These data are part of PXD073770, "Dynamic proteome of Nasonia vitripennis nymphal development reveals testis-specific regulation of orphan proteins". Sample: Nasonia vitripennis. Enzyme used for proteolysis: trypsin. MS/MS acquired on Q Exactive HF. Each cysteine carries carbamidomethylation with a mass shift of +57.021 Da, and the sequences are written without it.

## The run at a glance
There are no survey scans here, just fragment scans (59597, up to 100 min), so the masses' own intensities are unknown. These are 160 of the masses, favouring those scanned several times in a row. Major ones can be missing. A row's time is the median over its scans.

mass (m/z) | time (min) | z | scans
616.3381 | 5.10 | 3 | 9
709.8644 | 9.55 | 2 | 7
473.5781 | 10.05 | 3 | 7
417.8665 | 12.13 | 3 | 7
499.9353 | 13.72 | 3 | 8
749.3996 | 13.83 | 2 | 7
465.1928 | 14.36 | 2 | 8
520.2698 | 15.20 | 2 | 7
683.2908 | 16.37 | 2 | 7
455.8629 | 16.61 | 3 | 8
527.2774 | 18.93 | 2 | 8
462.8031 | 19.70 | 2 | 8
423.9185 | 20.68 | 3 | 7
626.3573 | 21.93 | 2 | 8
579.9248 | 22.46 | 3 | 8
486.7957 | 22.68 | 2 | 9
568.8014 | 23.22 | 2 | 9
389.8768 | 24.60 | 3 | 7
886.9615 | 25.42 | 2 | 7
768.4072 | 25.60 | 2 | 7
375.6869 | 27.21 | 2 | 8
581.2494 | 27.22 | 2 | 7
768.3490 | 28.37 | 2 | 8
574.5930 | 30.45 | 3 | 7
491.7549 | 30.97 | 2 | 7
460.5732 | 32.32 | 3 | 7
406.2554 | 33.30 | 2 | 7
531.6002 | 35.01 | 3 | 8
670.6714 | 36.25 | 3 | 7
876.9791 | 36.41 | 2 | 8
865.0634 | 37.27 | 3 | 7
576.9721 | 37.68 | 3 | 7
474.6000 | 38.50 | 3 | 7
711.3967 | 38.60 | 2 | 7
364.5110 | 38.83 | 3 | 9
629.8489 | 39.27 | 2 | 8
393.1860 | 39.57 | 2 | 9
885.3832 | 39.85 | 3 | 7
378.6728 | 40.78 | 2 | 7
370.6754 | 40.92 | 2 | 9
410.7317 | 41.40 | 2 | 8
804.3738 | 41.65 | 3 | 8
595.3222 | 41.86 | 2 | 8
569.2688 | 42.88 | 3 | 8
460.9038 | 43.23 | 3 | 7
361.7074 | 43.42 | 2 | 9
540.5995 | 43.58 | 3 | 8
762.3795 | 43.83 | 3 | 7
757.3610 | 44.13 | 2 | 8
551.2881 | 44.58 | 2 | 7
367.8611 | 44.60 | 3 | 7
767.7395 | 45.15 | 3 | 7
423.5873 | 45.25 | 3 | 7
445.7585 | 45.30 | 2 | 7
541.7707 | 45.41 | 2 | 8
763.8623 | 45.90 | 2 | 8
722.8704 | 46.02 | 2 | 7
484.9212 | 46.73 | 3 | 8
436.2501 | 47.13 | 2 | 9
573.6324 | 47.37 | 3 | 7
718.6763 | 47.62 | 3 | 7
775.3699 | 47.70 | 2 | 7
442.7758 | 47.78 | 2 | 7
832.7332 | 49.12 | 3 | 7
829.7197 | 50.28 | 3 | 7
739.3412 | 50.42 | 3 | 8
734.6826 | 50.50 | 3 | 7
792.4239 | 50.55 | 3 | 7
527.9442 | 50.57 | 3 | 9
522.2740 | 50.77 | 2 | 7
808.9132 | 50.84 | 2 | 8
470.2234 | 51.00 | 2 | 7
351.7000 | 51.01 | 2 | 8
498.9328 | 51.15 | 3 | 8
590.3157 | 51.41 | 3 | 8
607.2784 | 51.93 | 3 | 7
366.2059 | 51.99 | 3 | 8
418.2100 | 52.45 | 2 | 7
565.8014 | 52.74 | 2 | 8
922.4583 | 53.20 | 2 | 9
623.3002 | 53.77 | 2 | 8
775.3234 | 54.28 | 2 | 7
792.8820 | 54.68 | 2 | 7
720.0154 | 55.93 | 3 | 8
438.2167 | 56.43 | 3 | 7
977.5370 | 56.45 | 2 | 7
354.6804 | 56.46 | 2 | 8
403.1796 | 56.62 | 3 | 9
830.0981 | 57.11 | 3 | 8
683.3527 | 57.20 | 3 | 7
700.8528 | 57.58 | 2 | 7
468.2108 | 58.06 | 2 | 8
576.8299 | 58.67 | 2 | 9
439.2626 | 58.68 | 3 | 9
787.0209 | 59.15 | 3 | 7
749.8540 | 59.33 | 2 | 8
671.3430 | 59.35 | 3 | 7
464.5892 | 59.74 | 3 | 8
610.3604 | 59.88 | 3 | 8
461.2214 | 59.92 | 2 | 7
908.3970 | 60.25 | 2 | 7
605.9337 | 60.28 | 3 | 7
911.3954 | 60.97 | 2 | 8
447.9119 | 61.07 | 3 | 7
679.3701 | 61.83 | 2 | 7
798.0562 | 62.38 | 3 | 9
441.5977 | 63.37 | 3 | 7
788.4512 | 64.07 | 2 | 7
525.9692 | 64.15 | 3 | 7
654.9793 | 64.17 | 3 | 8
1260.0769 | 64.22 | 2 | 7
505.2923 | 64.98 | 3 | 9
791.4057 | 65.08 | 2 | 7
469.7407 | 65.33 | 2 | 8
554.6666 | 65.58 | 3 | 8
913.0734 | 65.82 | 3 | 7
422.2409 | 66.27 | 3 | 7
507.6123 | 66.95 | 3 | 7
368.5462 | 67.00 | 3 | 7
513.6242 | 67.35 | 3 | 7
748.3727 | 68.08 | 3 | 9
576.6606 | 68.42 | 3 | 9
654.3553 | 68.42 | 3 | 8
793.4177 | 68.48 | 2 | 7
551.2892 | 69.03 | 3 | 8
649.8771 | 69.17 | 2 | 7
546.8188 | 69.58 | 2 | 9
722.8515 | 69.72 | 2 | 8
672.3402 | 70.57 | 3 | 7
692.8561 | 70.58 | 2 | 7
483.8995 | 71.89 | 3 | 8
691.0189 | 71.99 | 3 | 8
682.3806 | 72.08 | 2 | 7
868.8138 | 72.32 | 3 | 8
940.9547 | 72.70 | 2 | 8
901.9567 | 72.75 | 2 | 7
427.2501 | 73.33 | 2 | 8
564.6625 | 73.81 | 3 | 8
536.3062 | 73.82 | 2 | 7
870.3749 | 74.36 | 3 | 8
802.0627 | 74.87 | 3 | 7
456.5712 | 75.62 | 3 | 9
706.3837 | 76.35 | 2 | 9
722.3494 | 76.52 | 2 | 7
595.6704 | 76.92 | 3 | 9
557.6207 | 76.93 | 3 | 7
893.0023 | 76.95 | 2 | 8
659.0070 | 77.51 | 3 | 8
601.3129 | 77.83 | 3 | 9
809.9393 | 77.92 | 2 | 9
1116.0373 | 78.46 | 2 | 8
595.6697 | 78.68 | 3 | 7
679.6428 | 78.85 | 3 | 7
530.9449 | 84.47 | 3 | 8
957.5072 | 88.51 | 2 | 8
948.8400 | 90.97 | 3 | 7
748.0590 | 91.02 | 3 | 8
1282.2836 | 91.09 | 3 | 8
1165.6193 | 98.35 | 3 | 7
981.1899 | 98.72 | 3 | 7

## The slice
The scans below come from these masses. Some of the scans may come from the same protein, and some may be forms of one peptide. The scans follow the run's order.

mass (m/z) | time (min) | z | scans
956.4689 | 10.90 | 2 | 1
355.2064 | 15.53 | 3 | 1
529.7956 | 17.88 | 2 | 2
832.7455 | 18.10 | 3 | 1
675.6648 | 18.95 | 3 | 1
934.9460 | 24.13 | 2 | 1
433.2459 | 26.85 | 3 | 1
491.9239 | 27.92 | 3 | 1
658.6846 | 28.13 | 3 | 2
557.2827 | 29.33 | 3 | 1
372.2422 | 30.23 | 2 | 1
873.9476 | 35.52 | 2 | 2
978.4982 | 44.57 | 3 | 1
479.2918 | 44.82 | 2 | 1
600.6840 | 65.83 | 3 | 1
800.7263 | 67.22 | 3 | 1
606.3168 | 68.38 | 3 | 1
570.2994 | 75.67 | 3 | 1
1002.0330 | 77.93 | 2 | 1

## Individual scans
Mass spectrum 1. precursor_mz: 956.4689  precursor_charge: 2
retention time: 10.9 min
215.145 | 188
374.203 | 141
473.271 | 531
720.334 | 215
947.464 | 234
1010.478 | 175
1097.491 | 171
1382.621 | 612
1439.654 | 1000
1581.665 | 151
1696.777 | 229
Candidate sequences:
#1 SKGTVGPSTSGSSGASTSSAAK (0.90)
From: Uncharacterized protein (100677997, A0A7M7IVL4)
Interpreted peaks: {"1010.478": "y12", "1097.491": "y13 +S", "1382.621": "y16 +PST", "1439.654": "y17 +G", "720.334": "y17(2+)", "1696.777": "y20 +GTV", "374.203": "b4", "473.271": "b5 +V", "947.464": "precursor-H2O(2+)"}

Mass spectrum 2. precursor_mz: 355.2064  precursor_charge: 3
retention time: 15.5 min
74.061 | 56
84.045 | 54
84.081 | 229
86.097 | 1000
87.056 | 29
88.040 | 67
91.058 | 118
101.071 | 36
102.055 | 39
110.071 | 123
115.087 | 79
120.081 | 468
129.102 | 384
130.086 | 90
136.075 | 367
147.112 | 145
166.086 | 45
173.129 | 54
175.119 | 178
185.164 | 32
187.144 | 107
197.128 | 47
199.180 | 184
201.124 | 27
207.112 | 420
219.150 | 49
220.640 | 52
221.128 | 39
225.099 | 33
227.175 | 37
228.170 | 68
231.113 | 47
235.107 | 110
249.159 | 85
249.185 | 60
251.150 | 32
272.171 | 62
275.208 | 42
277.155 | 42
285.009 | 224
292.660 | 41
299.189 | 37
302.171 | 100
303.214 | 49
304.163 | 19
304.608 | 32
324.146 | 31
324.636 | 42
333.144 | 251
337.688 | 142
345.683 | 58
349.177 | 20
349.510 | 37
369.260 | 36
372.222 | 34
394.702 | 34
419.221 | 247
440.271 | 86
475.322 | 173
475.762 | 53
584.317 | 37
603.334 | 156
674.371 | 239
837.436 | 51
Candidate sequences:
#1 IIYAYHKR (0.99)
From: Uncharacterized protein (107980454, A0A7M7QVB9)
Interpreted peaks: {"175.119": "y1 +R", "303.214": "y2 +K", "440.271": "y3 +H", "220.640": "y3(2+)", "603.334": "y4 +Y", "302.171": "y4(2+)", "674.371": "y5 +A", "337.688": "y5(2+)", "837.436": "y6 +Y", "419.221": "y6(2+)", "475.762": "y7(2+) +I", "227.175": "b2 +II", "199.180": "a2", "207.112": "YA-CO internal", "235.107": "YA internal", "249.159": "IY-CO internal", "277.155": "IY internal", "84.081": "immonium K-NH3", "86.097": "immonium L/I", "110.071": "immonium H", "136.075": "immonium Y"}

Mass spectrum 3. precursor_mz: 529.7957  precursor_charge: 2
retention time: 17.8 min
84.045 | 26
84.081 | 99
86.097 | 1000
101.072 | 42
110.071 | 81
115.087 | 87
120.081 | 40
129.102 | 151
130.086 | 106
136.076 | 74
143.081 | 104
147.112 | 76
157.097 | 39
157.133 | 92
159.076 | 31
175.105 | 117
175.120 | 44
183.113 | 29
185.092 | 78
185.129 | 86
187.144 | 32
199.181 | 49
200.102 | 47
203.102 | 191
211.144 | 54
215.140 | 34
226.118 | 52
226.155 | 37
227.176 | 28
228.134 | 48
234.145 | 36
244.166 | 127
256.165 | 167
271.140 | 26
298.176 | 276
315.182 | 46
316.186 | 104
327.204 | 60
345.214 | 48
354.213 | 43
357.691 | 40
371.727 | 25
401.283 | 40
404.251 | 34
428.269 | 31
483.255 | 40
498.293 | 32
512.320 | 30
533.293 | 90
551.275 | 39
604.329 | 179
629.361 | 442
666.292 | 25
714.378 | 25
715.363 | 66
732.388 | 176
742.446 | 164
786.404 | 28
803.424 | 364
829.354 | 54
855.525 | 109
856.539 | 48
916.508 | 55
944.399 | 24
Candidate sequences:
#1 AAIAQASTTPK (0.99)
From: Uncharacterized protein (100677997, A0A7M7IVL4)
Interpreted peaks: {"147.112": "y1 +K", "244.166": "y2 +P", "345.214": "y3 +T", "533.293": "y5 +ST", "604.329": "y6 +A", "732.388": "y7 +Q", "803.424": "y8 +A", "916.508": "y9 +I", "143.081": "b2 +AA", "256.165": "b3 +I", "327.204": "b4 +A", "714.378": "b8", "129.102": "y1-H2O", "130.086": "y1-NH3", "226.155": "y2-H2O", "715.363": "y7-NH3", "357.691": "y7-H2O(2+)", "786.404": "y8-NH3", "115.087": "a2", "157.133": "AI-CO internal", "159.076": "AS internal", "185.092": "TT-H2O internal", "185.129": "AI internal", "200.102": "AQ internal", "203.102": "TT internal", "271.140": "AQA internal", "84.045": "immonium Q-NH3", "84.081": "immonium K-NH3", "86.097": "immonium L/I", "101.072": "immonium Q"}

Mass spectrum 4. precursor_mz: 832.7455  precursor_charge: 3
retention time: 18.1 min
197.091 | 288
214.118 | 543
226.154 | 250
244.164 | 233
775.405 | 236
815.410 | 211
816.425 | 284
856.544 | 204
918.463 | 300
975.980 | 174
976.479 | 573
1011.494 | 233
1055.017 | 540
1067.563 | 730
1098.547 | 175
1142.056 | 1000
Candidate sequences:
#1 VNSSSADGASAPEKQPEAEATPKPK (0.90)
From: Uncharacterized protein (100677997, A0A7M7IVL4)
Interpreted peaks: {"244.164": "y2 +PK", "1067.563": "y10", "775.405": "y14(2+)", "918.463": "y18(2+)", "975.980": "y19(2+) +D", "1011.494": "y20(2+) +A", "1055.017": "y21(2+) +S", "1098.547": "y22(2+) +S", "1142.056": "y23(2+) +S", "214.118": "b2 +VN", "226.154": "y2-H2O", "197.091": "b2-NH3"}

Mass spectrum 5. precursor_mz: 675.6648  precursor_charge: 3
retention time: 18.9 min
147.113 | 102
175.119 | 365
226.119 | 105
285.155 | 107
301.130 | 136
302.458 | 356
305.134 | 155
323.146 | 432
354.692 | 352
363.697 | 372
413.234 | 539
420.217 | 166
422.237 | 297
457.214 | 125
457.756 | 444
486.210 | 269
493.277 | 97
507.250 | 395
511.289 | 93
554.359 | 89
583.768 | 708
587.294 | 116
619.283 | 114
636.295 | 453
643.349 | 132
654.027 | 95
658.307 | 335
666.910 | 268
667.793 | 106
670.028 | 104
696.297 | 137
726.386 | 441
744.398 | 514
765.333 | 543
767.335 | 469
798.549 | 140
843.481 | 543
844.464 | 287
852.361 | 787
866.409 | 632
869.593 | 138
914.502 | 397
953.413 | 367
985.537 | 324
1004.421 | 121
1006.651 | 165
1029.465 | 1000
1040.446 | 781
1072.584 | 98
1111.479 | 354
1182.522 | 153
Candidate sequences:
#1 RVANTTTVAASTSEESSSAR (0.99)
From: Uncharacterized protein (100677997, A0A7M7IVL4)
Interpreted peaks: {"175.119": "y1 +R", "420.217": "y4 +SSA", "507.250": "y5 +S", "636.295": "y6 +E", "765.333": "y7 +E", "852.361": "y8 +S", "953.413": "y9 +T", "1040.446": "y10 +S", "1111.479": "y11 +A", "1182.522": "y12 +A", "643.349": "b6", "744.398": "b7 +T", "422.237": "b8(2+) +V", "914.502": "b9 +A", "457.756": "b9(2+)", "985.537": "b10 +A", "493.277": "b10(2+)", "1072.584": "b11 +S", "726.386": "b7-H2O", "363.697": "b7-H2O(2+)", "413.234": "b8-H2O(2+)", "285.155": "VAN internal"}

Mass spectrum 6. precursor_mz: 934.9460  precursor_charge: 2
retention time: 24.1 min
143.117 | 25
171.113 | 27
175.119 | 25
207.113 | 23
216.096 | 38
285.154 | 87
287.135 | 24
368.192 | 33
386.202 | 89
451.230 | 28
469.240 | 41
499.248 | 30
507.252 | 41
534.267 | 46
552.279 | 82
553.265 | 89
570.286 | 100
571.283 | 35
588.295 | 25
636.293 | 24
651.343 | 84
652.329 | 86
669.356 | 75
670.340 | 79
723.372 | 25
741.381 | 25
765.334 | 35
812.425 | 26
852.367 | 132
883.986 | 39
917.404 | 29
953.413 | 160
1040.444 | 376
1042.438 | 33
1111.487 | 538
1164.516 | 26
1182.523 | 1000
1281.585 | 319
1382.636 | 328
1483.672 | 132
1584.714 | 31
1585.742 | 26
Against scan 5, the neutral mass is about 156.10 Da lighter. Recurring here: scan 5's y5, y6, y7, y8, y9, y10, y11 and y12. Shifted by that mass: scan 5's b7 to 588.295 (b6 here).
Candidate sequences:
#1 VANTTTVAASTSEESSSAR (0.99)
From: Uncharacterized protein (100677997, A0A7M7IVL4)
Interpreted peaks: {"175.119": "y1 +R", "507.252": "y5", "636.293": "y6 +E", "765.334": "y7 +E", "852.367": "y8 +S", "953.413": "y9 +T", "1040.444": "y10 +S", "1111.487": "y11 +A", "1182.523": "y12 +A", "1281.585": "y13 +V", "1382.636": "y14 +T", "1483.672": "y15 +T", "1584.714": "y16 +T", "171.113": "b2 +VA", "285.154": "b3 +N", "386.202": "b4 +T", "588.295": "b6 +TT", "1164.516": "y12-H2O", "368.192": "b4-H2O", "469.240": "b5-H2O", "570.286": "b6-H2O", "669.356": "b7-H2O", "670.340": "b7-NH3", "741.381": "b8-NH3", "143.117": "a2", "216.096": "NT internal", "287.135": "ANT internal"}

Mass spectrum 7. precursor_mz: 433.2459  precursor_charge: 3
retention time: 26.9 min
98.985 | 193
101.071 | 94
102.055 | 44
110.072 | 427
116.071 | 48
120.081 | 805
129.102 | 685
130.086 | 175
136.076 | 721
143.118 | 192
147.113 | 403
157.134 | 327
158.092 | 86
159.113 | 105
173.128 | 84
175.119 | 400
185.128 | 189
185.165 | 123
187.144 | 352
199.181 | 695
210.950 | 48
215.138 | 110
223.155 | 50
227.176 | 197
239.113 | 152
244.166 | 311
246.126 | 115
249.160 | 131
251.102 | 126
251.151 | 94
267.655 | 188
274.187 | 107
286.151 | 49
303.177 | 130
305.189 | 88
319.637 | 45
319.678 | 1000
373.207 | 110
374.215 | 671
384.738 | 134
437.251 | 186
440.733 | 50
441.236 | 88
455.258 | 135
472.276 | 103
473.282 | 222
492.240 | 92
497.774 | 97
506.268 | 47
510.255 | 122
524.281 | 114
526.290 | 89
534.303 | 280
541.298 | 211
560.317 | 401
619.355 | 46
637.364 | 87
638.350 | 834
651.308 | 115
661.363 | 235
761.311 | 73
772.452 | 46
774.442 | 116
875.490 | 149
Candidate sequences:
#1 LATHTLTSVAQR (0.99)
From: Uncharacterized protein (107980454, A0A7M7QVB9)
Interpreted peaks: {"175.119": "y1 +R", "303.177": "y2 +Q", "374.215": "y3 +A", "473.282": "y4 +V", "560.317": "y5 +S", "661.363": "y6 +T", "774.442": "y7 +L", "875.490": "y8 +T", "185.128": "b2 +LA", "524.281": "b5 +THT", "637.364": "b6 +L", "158.092": "y1-NH3", "286.151": "y2-NH3", "497.774": "y9-H2O(2+)", "506.268": "b5-H2O", "619.355": "b6-H2O", "157.134": "a2", "101.071": "immonium Q", "110.072": "immonium H"}

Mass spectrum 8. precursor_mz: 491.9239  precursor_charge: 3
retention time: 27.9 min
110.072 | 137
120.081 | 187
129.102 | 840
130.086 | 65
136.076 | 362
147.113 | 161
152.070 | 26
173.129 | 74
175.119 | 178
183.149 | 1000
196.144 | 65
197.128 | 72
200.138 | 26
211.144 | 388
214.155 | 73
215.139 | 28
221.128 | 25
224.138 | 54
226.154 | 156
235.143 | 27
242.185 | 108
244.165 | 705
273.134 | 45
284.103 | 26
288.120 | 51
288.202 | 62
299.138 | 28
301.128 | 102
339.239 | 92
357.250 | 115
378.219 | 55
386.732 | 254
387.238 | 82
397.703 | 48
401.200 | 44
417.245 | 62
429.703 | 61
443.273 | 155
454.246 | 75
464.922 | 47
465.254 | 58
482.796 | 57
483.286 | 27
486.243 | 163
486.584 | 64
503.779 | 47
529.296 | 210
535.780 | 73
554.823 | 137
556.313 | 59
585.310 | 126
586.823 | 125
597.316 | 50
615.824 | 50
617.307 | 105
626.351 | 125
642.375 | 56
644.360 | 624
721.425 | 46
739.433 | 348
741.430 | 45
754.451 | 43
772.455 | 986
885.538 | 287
Candidate sequences:
#1 KSEALLSDRDDPK (0.65)
From: Uncharacterized protein (A0A7M7Q2N8), if the peptide is right
Interpreted peaks: {"147.113": "y1 +K", "244.165": "y2 +P", "529.296": "b5", "642.375": "b6 +L", "129.102": "y1-H2O", "130.086": "y1-NH3", "226.154": "y2-H2O", "486.243": "precursor-NH3(3+)"}

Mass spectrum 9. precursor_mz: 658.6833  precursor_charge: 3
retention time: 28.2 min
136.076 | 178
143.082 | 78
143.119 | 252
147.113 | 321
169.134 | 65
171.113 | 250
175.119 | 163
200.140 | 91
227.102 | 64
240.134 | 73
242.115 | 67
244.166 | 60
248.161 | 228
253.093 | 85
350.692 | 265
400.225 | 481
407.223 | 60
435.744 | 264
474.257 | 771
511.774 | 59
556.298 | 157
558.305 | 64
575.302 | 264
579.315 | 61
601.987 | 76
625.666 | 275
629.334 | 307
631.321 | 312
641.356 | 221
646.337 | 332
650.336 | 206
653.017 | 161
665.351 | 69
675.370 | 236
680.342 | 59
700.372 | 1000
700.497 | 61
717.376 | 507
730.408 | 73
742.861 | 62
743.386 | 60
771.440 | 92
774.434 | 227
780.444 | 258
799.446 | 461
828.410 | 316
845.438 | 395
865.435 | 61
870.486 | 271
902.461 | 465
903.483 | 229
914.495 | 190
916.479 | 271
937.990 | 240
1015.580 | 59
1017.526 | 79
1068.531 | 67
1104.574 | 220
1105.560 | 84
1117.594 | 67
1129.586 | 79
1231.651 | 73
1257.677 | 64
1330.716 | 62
Candidate sequences:
#1 ARGTATAAVASTAQAATPETK (0.99)
From: Uncharacterized protein (100677997, A0A7M7IVL4)
Interpreted peaks: {"147.113": "y1 +K", "248.161": "y2 +T", "474.257": "y4 +PE", "575.302": "y5 +T", "646.337": "y6 +A", "717.376": "y7 +A", "845.438": "y8 +Q", "916.479": "y9 +A", "1017.526": "y10 +T", "1104.574": "y11 +S", "558.305": "b6", "629.334": "b7 +A", "700.372": "b8 +A", "350.692": "b8(2+)", "799.446": "b9 +V", "400.225": "b9(2+)", "870.486": "b10 +A", "435.744": "b10(2+)", "1129.586": "b13 +STA", "1257.677": "b14 +Q", "828.410": "y8-NH3", "865.435": "y19-NH3(2+)", "556.298": "b13-H2O(2+)", "653.017": "precursor-NH3(3+)", "143.082": "AA internal", "143.119": "AV-CO internal", "171.113": "AV internal", "227.102": "PE internal"}

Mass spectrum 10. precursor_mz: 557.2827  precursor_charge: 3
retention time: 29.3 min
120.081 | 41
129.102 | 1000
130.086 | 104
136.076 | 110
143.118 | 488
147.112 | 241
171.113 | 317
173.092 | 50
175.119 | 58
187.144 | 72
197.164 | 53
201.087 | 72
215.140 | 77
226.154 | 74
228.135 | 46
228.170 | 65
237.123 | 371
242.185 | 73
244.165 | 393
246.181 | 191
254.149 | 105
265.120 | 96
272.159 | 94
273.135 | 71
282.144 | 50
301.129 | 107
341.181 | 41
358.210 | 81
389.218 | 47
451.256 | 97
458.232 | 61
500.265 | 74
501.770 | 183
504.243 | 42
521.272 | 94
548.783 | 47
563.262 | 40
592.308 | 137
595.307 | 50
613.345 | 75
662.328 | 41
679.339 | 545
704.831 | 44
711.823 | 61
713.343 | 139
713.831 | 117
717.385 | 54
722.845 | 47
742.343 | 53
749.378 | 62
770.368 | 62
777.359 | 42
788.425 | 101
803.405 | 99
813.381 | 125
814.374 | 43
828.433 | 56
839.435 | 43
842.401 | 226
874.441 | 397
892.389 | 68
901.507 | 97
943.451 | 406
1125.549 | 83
Candidate sequences:
#1 KIDSFGKDDVSDDVK at M+2 (0.90)
From: Uncharacterized protein (107980454, A0A7M7QVB9)
Interpreted peaks: {"147.112": "y1 +K", "246.181": "y2 +V", "563.262": "y5 +SDD", "662.328": "y6 +V", "777.359": "y7 +D", "892.389": "y8 +D", "770.368": "y14(2+)", "242.185": "b2 +KI", "711.823": "b13(2+)", "129.102": "y1-H2O", "130.086": "y1-NH3", "228.170": "y2-H2O", "273.135": "y5-H2O(2+)", "874.441": "b8-NH3", "120.081": "immonium F"}

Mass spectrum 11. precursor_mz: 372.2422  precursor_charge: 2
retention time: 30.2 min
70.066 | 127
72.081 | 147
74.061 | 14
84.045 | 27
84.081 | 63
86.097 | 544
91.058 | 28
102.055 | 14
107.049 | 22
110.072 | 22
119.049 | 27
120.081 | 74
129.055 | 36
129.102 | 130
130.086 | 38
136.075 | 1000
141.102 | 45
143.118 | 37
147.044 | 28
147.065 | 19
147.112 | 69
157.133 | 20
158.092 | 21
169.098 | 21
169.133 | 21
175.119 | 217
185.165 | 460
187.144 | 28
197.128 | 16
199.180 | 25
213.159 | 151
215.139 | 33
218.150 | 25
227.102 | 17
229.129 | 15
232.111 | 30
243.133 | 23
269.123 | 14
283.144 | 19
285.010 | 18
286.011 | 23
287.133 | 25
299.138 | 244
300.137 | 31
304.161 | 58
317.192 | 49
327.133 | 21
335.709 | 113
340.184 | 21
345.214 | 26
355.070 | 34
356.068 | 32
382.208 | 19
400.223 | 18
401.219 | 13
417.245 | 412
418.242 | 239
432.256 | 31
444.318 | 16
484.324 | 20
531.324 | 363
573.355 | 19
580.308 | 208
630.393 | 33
Candidate sequences:
#1 LVITAAR (0.99)
From: Uncharacterized protein (107980454, A0A7M7QVB9)
Interpreted peaks: {"175.119": "y1 +R", "317.192": "y3 +AA", "418.242": "y4 +T", "531.324": "y5 +I", "630.393": "y6 +V", "213.159": "b2 +LV", "158.092": "y1-NH3", "229.129": "y2-NH3", "185.165": "a2", "72.081": "immonium V", "74.061": "immonium T", "86.097": "immonium L/I"}

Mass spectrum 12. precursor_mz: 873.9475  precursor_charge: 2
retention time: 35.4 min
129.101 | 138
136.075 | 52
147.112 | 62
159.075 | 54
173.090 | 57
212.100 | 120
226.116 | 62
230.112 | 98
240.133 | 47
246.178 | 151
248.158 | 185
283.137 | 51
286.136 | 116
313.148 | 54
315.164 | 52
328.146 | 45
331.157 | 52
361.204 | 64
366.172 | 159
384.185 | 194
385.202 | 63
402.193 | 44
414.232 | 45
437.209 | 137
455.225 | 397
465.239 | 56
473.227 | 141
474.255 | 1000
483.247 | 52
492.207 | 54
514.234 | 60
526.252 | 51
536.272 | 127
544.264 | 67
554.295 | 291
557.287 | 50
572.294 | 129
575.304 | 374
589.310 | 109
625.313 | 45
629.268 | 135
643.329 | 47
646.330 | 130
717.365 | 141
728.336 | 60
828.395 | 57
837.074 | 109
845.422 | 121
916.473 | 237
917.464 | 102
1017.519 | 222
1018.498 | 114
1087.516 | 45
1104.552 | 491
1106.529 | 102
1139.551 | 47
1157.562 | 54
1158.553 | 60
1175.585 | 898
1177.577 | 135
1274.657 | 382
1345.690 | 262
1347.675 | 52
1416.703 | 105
Against scan 9, this peptide measures about 227.15 Da lighter. Recurring here: that scan's y4, y5, y6, y7, y8, y9, y10 and y11. Moved by the same mass: scan 9's b6 to 331.157 (b4 here), b7 to 402.193 (b5 here), b8 to 473.227 (b6 here), b9 to 572.294 (b7 here), b10 to 643.329 (b8 here).
Candidate sequences:
#1 GTATAAVASTAQAATPETK (0.99)
From: Uncharacterized protein (100677997, A0A7M7IVL4)
Interpreted peaks: {"147.112": "y1 +K", "248.158": "y2 +T", "474.255": "y4 +PE", "575.304": "y5 +T", "646.330": "y6 +A", "717.365": "y7 +A", "845.422": "y8 +Q", "916.473": "y9 +A", "1017.519": "y10 +T", "1104.552": "y11 +S", "1175.585": "y12 +A", "1274.657": "y13 +V", "1345.690": "y14 +A", "1416.703": "y15 +A", "159.075": "b2 +GT", "230.112": "b3 +A", "331.157": "b4 +T", "402.193": "b5 +A", "473.227": "b6 +A", "572.294": "b7 +V", "643.329": "b8 +A", "129.101": "y1-H2O", "557.287": "y5-H2O", "828.395": "y8-NH3", "1087.516": "y11-NH3", "544.264": "y11-NH3(2+)", "1157.562": "y12-H2O", "1158.553": "y12-NH3", "212.100": "b3-H2O", "313.148": "b4-H2O", "384.185": "b5-H2O", "455.225": "b6-H2O", "554.295": "b7-H2O", "173.090": "TA internal", "315.164": "ATAA internal", "328.146": "TPE internal"}

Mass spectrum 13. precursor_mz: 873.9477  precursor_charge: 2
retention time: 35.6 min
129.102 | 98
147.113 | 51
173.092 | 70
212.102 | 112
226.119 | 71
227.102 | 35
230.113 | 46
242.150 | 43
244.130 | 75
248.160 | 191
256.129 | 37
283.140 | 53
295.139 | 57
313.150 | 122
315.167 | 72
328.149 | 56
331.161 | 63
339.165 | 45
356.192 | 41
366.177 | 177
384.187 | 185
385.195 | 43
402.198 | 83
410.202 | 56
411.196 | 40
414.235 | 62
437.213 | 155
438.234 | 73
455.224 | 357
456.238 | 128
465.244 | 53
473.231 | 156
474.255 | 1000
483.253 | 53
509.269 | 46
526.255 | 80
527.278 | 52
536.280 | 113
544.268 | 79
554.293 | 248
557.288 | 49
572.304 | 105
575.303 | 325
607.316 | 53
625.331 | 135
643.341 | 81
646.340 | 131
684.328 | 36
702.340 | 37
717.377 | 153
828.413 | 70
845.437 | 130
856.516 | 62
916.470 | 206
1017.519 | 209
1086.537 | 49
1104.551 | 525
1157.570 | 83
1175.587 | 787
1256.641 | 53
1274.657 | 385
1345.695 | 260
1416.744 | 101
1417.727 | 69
Same precursor as scan 12 and at about the same time. Recurring here: that scan's y7, y8, y9, y10, y11, y12, y13 and y14.
Candidate sequences:
#1 GTATAAVASTAQAATPETK (0.99)
From: Uncharacterized protein (100677997, A0A7M7IVL4)
Interpreted peaks: {"147.113": "y1 +K", "248.160": "y2 +T", "474.255": "y4 +PE", "575.303": "y5 +T", "646.340": "y6 +A", "717.377": "y7 +A", "845.437": "y8 +Q", "916.470": "y9 +A", "1017.519": "y10 +T", "509.269": "y10(2+)", "1104.551": "y11 +S", "1175.587": "y12 +A", "1274.657": "y13 +V", "1345.695": "y14 +A", "1416.744": "y15 +A", "230.113": "b3 +GTA", "331.161": "b4 +T", "402.198": "b5 +A", "473.231": "b6 +A", "572.304": "b7 +V", "643.341": "b8 +A", "129.102": "y1-H2O", "557.288": "y5-H2O", "828.413": "y8-NH3", "1086.537": "y11-H2O", "544.268": "y11-NH3(2+)", "1157.570": "y12-H2O", "1256.641": "y13-H2O", "212.102": "b3-H2O", "313.150": "b4-H2O", "384.187": "b5-H2O", "455.224": "b6-H2O", "554.293": "b7-H2O", "625.331": "b8-H2O", "173.092": "TA internal", "226.119": "ATA-H2O internal", "227.102": "PE internal", "242.150": "AAV internal", "244.130": "ATA internal", "315.167": "ATAA internal", "328.149": "TPE internal"}

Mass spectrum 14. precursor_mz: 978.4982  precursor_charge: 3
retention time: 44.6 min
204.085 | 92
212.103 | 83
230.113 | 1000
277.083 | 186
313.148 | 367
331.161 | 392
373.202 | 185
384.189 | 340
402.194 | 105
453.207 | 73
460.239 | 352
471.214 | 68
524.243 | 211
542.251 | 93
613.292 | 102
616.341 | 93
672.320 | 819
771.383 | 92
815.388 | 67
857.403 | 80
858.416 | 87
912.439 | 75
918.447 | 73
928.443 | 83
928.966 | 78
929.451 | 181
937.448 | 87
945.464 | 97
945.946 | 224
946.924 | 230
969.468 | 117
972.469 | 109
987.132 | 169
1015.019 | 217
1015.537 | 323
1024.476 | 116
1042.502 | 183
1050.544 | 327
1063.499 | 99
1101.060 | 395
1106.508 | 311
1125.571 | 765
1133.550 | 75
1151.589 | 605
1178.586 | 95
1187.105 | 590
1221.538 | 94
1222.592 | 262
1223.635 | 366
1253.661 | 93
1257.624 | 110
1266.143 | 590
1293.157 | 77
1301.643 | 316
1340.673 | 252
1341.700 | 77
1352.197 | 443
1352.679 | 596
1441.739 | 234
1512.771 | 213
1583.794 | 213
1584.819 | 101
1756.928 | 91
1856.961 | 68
Candidate sequences:
#1 TQTASAATTAATTTAAATSKPVASVPDSPEK at M+1 (0.99)
From: Uncharacterized protein (100677997, A0A7M7IVL4)
Interpreted peaks: {"373.202": "y3 +PEK", "460.239": "y4 +S", "672.320": "y6 +PD", "771.383": "y7 +V", "858.416": "y8 +S", "929.451": "y9 +A", "1125.571": "y11 +PV", "1253.661": "y12 +K", "1340.673": "y13 +S", "1441.739": "y14 +T", "1512.771": "y15 +A", "1583.794": "y16 +A", "1856.961": "y19 +TTA", "928.966": "y19(2+)", "1015.019": "y21(2+) +AT", "1050.544": "y22(2+) +A", "1101.060": "y23(2+) +T", "1151.589": "y24(2+) +T", "1187.105": "y25(2+) +A", "1266.143": "y27(2+) +SA", "1301.643": "y28(2+) +A", "1352.197": "y29(2+) +T", "230.113": "b2 +TQ", "331.161": "b3 +T", "402.194": "b4 +A", "912.439": "y9-NH3", "1178.586": "y25-NH3(2+)", "1257.624": "y27-NH3(2+)", "1293.157": "y28-NH3(2+)", "212.103": "b2-H2O", "313.148": "b3-H2O", "384.189": "b4-H2O", "471.214": "b5-H2O", "542.251": "b6-H2O", "613.292": "b7-H2O", "815.388": "b9-H2O", "972.469": "precursor-NH3(3+)"}

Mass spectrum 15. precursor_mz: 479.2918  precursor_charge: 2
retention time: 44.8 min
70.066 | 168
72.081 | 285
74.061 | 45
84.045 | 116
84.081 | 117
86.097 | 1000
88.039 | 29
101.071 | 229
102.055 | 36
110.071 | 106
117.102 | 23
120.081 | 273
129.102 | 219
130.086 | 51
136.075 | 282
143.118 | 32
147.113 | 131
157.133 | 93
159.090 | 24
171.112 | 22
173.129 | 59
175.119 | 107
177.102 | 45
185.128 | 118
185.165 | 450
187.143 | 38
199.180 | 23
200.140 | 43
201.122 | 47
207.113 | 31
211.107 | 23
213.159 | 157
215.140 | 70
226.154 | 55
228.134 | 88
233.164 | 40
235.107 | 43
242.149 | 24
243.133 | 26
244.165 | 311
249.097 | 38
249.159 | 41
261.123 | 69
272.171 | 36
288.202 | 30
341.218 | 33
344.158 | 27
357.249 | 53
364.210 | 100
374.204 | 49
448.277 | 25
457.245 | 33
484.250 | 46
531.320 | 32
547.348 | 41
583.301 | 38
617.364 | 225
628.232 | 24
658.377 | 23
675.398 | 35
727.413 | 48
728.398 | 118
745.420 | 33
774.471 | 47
Candidate sequences:
#1 IVQPYLPK (0.99)
From: Uncharacterized protein (107980454, A0A7M7QVB9)
Interpreted peaks: {"147.113": "y1 +K", "244.165": "y2 +P", "357.249": "y3 +L", "617.364": "y5 +PY", "745.420": "y6 +Q", "213.159": "b2 +IV", "341.218": "b3 +Q", "129.102": "y1-H2O", "130.086": "y1-NH3", "226.154": "y2-H2O", "728.398": "y6-NH3", "185.165": "a2", "200.140": "VQ-CO internal", "228.134": "VQ internal", "261.123": "PY internal", "374.204": "PYL internal", "70.066": "immonium P", "72.081": "immonium V", "84.045": "immonium Q-NH3", "84.081": "immonium K-NH3", "86.097": "immonium L/I", "101.071": "immonium Q", "136.075": "immonium Y"}

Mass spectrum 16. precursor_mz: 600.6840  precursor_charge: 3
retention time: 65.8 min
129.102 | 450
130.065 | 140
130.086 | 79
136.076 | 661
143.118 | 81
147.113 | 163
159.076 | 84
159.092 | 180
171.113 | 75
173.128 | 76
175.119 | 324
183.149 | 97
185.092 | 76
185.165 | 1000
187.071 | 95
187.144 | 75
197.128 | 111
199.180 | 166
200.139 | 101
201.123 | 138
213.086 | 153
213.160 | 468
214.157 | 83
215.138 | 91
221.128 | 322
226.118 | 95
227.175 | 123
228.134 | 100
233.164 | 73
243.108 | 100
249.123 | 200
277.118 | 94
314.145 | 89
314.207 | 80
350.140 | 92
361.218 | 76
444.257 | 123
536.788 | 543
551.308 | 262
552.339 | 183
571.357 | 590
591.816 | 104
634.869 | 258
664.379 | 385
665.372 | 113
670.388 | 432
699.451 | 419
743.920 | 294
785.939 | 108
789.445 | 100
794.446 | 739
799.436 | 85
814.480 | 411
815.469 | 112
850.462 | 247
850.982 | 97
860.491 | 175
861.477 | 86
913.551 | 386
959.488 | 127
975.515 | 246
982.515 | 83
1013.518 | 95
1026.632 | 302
Candidate sequences:
#1 VLTFANQLVDKPISVR (0.99)
From: Uncharacterized protein (107980454, A0A7M7QVB9)
Interpreted peaks: {"175.119": "y1 +R", "361.218": "y3 +SV", "571.357": "y5 +PI", "699.451": "y6 +K", "814.480": "y7 +D", "913.551": "y8 +V", "1026.632": "y9 +L", "634.869": "y11(2+) +NQ", "670.388": "y12(2+) +A", "743.920": "y13(2+) +F", "794.446": "y14(2+) +T", "850.982": "y15(2+) +L", "213.160": "b2 +VL", "314.207": "b3 +T", "785.939": "y14-NH3(2+)", "185.165": "a2", "173.128": "IS-CO internal", "187.144": "LT-CO internal", "197.128": "LT-H2O internal", "201.123": "IS internal", "215.138": "LT internal", "221.128": "TF-CO internal", "243.108": "NQ internal", "249.123": "TF internal", "314.145": "ANQ internal"}

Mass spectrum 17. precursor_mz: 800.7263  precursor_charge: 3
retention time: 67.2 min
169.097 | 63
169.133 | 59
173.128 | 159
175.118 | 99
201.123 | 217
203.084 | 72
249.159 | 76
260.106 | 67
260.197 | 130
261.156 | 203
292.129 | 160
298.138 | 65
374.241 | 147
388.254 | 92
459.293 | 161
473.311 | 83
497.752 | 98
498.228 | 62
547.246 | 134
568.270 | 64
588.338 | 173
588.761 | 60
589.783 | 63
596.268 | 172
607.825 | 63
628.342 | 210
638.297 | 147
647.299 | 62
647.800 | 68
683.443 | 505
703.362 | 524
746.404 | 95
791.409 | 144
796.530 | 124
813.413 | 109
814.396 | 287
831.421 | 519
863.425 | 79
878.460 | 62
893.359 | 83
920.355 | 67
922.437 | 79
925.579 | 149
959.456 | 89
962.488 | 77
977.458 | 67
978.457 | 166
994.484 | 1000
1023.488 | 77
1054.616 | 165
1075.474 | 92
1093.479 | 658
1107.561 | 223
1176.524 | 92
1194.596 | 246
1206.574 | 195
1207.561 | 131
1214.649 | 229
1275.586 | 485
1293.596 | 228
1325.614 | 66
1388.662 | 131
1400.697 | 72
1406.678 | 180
Candidate sequences:
#1 VTEEHPDGLDISLYQDEAQLK (0.99)
From: Uncharacterized protein (100677997, A0A7M7IVL4)
Interpreted peaks: {"260.197": "y2 +LK", "388.254": "y3 +Q", "459.293": "y4 +A", "588.338": "y5 +E", "703.362": "y6 +D", "831.421": "y7 +Q", "994.484": "y8 +Y", "497.752": "y8(2+)", "1107.561": "y9 +L", "1194.596": "y10 +S", "201.123": "b2 +VT", "596.268": "b5 +EEH", "978.457": "b9", "1093.479": "b10 +D", "547.246": "b10(2+)", "1206.574": "b11 +I", "1293.596": "b12 +S", "647.299": "b12(2+)", "1406.678": "b13 +L", "813.413": "y7-H2O", "814.396": "y7-NH3", "977.458": "y8-NH3", "1075.474": "b10-H2O", "1275.586": "b12-H2O", "638.297": "b12-H2O(2+)", "1388.662": "b13-H2O", "173.128": "a2", "568.270": "a5", "292.129": "YQ internal", "647.800": "b12(2+) isotope"}

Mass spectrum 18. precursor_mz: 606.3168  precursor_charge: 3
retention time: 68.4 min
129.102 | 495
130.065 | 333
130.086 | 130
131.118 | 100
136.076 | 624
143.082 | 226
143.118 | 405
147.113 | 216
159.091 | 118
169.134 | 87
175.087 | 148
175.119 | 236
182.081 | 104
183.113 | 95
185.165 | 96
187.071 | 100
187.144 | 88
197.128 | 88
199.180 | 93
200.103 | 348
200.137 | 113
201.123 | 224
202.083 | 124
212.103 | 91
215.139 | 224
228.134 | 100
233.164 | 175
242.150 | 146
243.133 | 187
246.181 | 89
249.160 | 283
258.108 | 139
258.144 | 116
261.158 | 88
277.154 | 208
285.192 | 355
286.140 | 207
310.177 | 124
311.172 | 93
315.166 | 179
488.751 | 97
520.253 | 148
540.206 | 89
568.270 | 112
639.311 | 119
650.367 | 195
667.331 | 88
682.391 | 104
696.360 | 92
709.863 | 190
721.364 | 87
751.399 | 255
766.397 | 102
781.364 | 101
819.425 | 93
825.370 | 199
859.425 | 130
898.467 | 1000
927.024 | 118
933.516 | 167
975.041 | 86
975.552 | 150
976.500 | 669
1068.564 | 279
Candidate sequences:
#1 DGIISNLQPAHSYFVR (0.90)
From: Epidermal cell surface receptor (A0A7M7T9C0)
Interpreted peaks: {"175.119": "y1 +R", "976.500": "y8", "488.751": "y8(2+)", "709.863": "y12(2+)", "286.140": "b3 +DGI", "696.360": "b7-NH3", "258.144": "a3", "136.076": "immonium Y"}

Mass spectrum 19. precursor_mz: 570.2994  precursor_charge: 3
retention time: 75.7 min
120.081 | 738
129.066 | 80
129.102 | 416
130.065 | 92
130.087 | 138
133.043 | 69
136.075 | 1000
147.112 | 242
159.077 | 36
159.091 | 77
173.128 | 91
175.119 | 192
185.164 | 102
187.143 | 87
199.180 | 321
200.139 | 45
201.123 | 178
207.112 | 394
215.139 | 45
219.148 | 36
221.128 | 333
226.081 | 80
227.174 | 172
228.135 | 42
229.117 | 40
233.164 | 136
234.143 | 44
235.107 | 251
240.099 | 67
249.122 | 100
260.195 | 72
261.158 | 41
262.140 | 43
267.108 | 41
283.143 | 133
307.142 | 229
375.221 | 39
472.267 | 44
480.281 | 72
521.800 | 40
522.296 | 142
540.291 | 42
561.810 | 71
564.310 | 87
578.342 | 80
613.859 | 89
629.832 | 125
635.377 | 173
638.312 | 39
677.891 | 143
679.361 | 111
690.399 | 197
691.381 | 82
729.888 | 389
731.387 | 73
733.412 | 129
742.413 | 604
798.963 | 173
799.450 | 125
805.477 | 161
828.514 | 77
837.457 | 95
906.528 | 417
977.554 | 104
Candidate sequences:
#1 TFTVMEILTERNPR at M+2 (0.65)
From: Uncharacterized protein (107980454, A0A7M7QVB9), if the peptide is right
Interpreted peaks: {"175.119": "y1 +R", "564.310": "y9(2+)", "629.832": "y10(2+) +M", "679.361": "y11(2+) +V", "729.888": "y12(2+) +T", "249.122": "b2 +TF", "221.128": "a2", "120.081": "immonium F"}

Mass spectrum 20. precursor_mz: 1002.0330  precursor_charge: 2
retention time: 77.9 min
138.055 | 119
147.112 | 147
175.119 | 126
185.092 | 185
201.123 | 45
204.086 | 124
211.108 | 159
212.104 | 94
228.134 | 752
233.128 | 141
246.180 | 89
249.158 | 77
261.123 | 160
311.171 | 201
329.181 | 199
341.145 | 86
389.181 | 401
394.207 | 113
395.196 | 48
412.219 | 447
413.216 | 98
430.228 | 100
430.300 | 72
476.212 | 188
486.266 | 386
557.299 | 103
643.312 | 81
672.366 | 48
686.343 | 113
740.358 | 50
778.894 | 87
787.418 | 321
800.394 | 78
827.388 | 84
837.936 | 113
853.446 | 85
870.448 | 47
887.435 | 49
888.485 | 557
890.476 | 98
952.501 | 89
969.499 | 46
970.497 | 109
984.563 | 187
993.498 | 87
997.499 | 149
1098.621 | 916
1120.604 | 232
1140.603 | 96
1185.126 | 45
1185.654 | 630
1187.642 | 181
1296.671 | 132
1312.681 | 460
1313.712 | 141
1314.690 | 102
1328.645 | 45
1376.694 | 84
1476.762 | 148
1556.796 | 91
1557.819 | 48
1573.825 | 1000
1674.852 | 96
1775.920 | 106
Candidate sequences:
#1 VQTTPYQSPLPEMTAIVK (0.99)
From: Uncharacterized protein (100677997, A0A7M7IVL4)
Interpreted peaks: {"147.112": "y1 +K", "246.180": "y2 +V", "430.300": "y4 +AI", "888.485": "y8", "1098.621": "y10 +PL", "1185.654": "y11 +S", "1313.712": "y12 +Q", "1476.762": "y13 +Y", "1573.825": "y14 +P", "787.418": "y14(2+)", "837.936": "y15(2+) +T", "1775.920": "y16 +T", "952.501": "y17(2+) +Q", "228.134": "b2 +VQ", "329.181": "b3 +T", "430.228": "b4 +T", "1296.671": "y12-NH3", "1556.796": "y14-NH3", "211.108": "b2-NH3", "311.171": "b3-H2O", "412.219": "b4-H2O", "800.394": "b7-H2O", "185.092": "SP internal", "233.128": "PY-CO internal", "261.123": "PY internal", "389.181": "PYQ internal", "476.212": "PYQS internal", "643.312": "PEMTAI internal"}

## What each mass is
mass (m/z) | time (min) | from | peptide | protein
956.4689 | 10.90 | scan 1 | SKGTVGPSTSGSSGASTSSAAK | Uncharacterized protein (A0A7M7IVL4)
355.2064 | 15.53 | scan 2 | IIYAYHKR | Uncharacterized protein (A0A7M7QVB9)
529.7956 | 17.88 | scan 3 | AAIAQASTTPK | Uncharacterized protein (A0A7M7IVL4)
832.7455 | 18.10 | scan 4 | VNSSSADGASAPEKQPEAEATPKPK | Uncharacterized protein (A0A7M7IVL4)
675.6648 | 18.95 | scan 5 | RVANTTTVAASTSEESSSAR | Uncharacterized protein (A0A7M7IVL4)
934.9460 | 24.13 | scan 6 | VANTTTVAASTSEESSSAR | Uncharacterized protein (A0A7M7IVL4)
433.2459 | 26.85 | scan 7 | LATHTLTSVAQR | Uncharacterized protein (A0A7M7QVB9)
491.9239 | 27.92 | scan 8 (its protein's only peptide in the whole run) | KSEALLSDRDDPK (uncertain) | Uncharacterized protein (A0A7M7Q2N8), if the peptide is right (rests on one peptide)
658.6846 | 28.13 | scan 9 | ARGTATAAVASTAQAATPETK | Uncharacterized protein (A0A7M7IVL4)
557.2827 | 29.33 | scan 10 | KIDSFGKDDVSDDVK at M+2 | Uncharacterized protein (A0A7M7QVB9)
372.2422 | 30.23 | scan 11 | LVITAAR | Uncharacterized protein (A0A7M7QVB9)
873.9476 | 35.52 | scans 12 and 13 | GTATAAVASTAQAATPETK | Uncharacterized protein (A0A7M7IVL4)
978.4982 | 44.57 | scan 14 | TQTASAATTAATTTAAATSKPVASVPDSPEK at M+1 | Uncharacterized protein (A0A7M7IVL4)
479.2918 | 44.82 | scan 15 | IVQPYLPK | Uncharacterized protein (A0A7M7QVB9)
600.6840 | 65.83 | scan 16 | VLTFANQLVDKPISVR | Uncharacterized protein (A0A7M7QVB9)
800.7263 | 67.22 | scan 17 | VTEEHPDGLDISLYQDEAQLK | Uncharacterized protein (A0A7M7IVL4)
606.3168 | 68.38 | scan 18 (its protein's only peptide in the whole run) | DGIISNLQPAHSYFVR | Epidermal cell surface receptor (A0A7M7T9C0) (rests on one peptide)
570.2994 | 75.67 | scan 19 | TFTVMEILTERNPR at M+2 (uncertain) | Uncharacterized protein (A0A7M7QVB9), if the peptide is right
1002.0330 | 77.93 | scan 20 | VQTTPYQSPLPEMTAIVK | Uncharacterized protein (A0A7M7IVL4)

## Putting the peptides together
- Scans 1, 3, 4, 5, 6, 9, 12, 13, 14, 17 and 20: 10 peptides of Uncharacterized protein (100677997, A0A7M7IVL4). These scans cover residues 270-294, 373-403, 447-464, 584-604, 676-686, 698-719, 762-782 and 790-809 of its 816 residues.
- Scans 2, 7, 10, 11, 15 and 16: 6 peptides of Uncharacterized protein (107980454, A0A7M7QVB9). These scans cover residues 656-663, 771-778, 826-837, 843-858, 953-967 and 1120-1126 of its 1223 residues. Scan 19 may belong here too.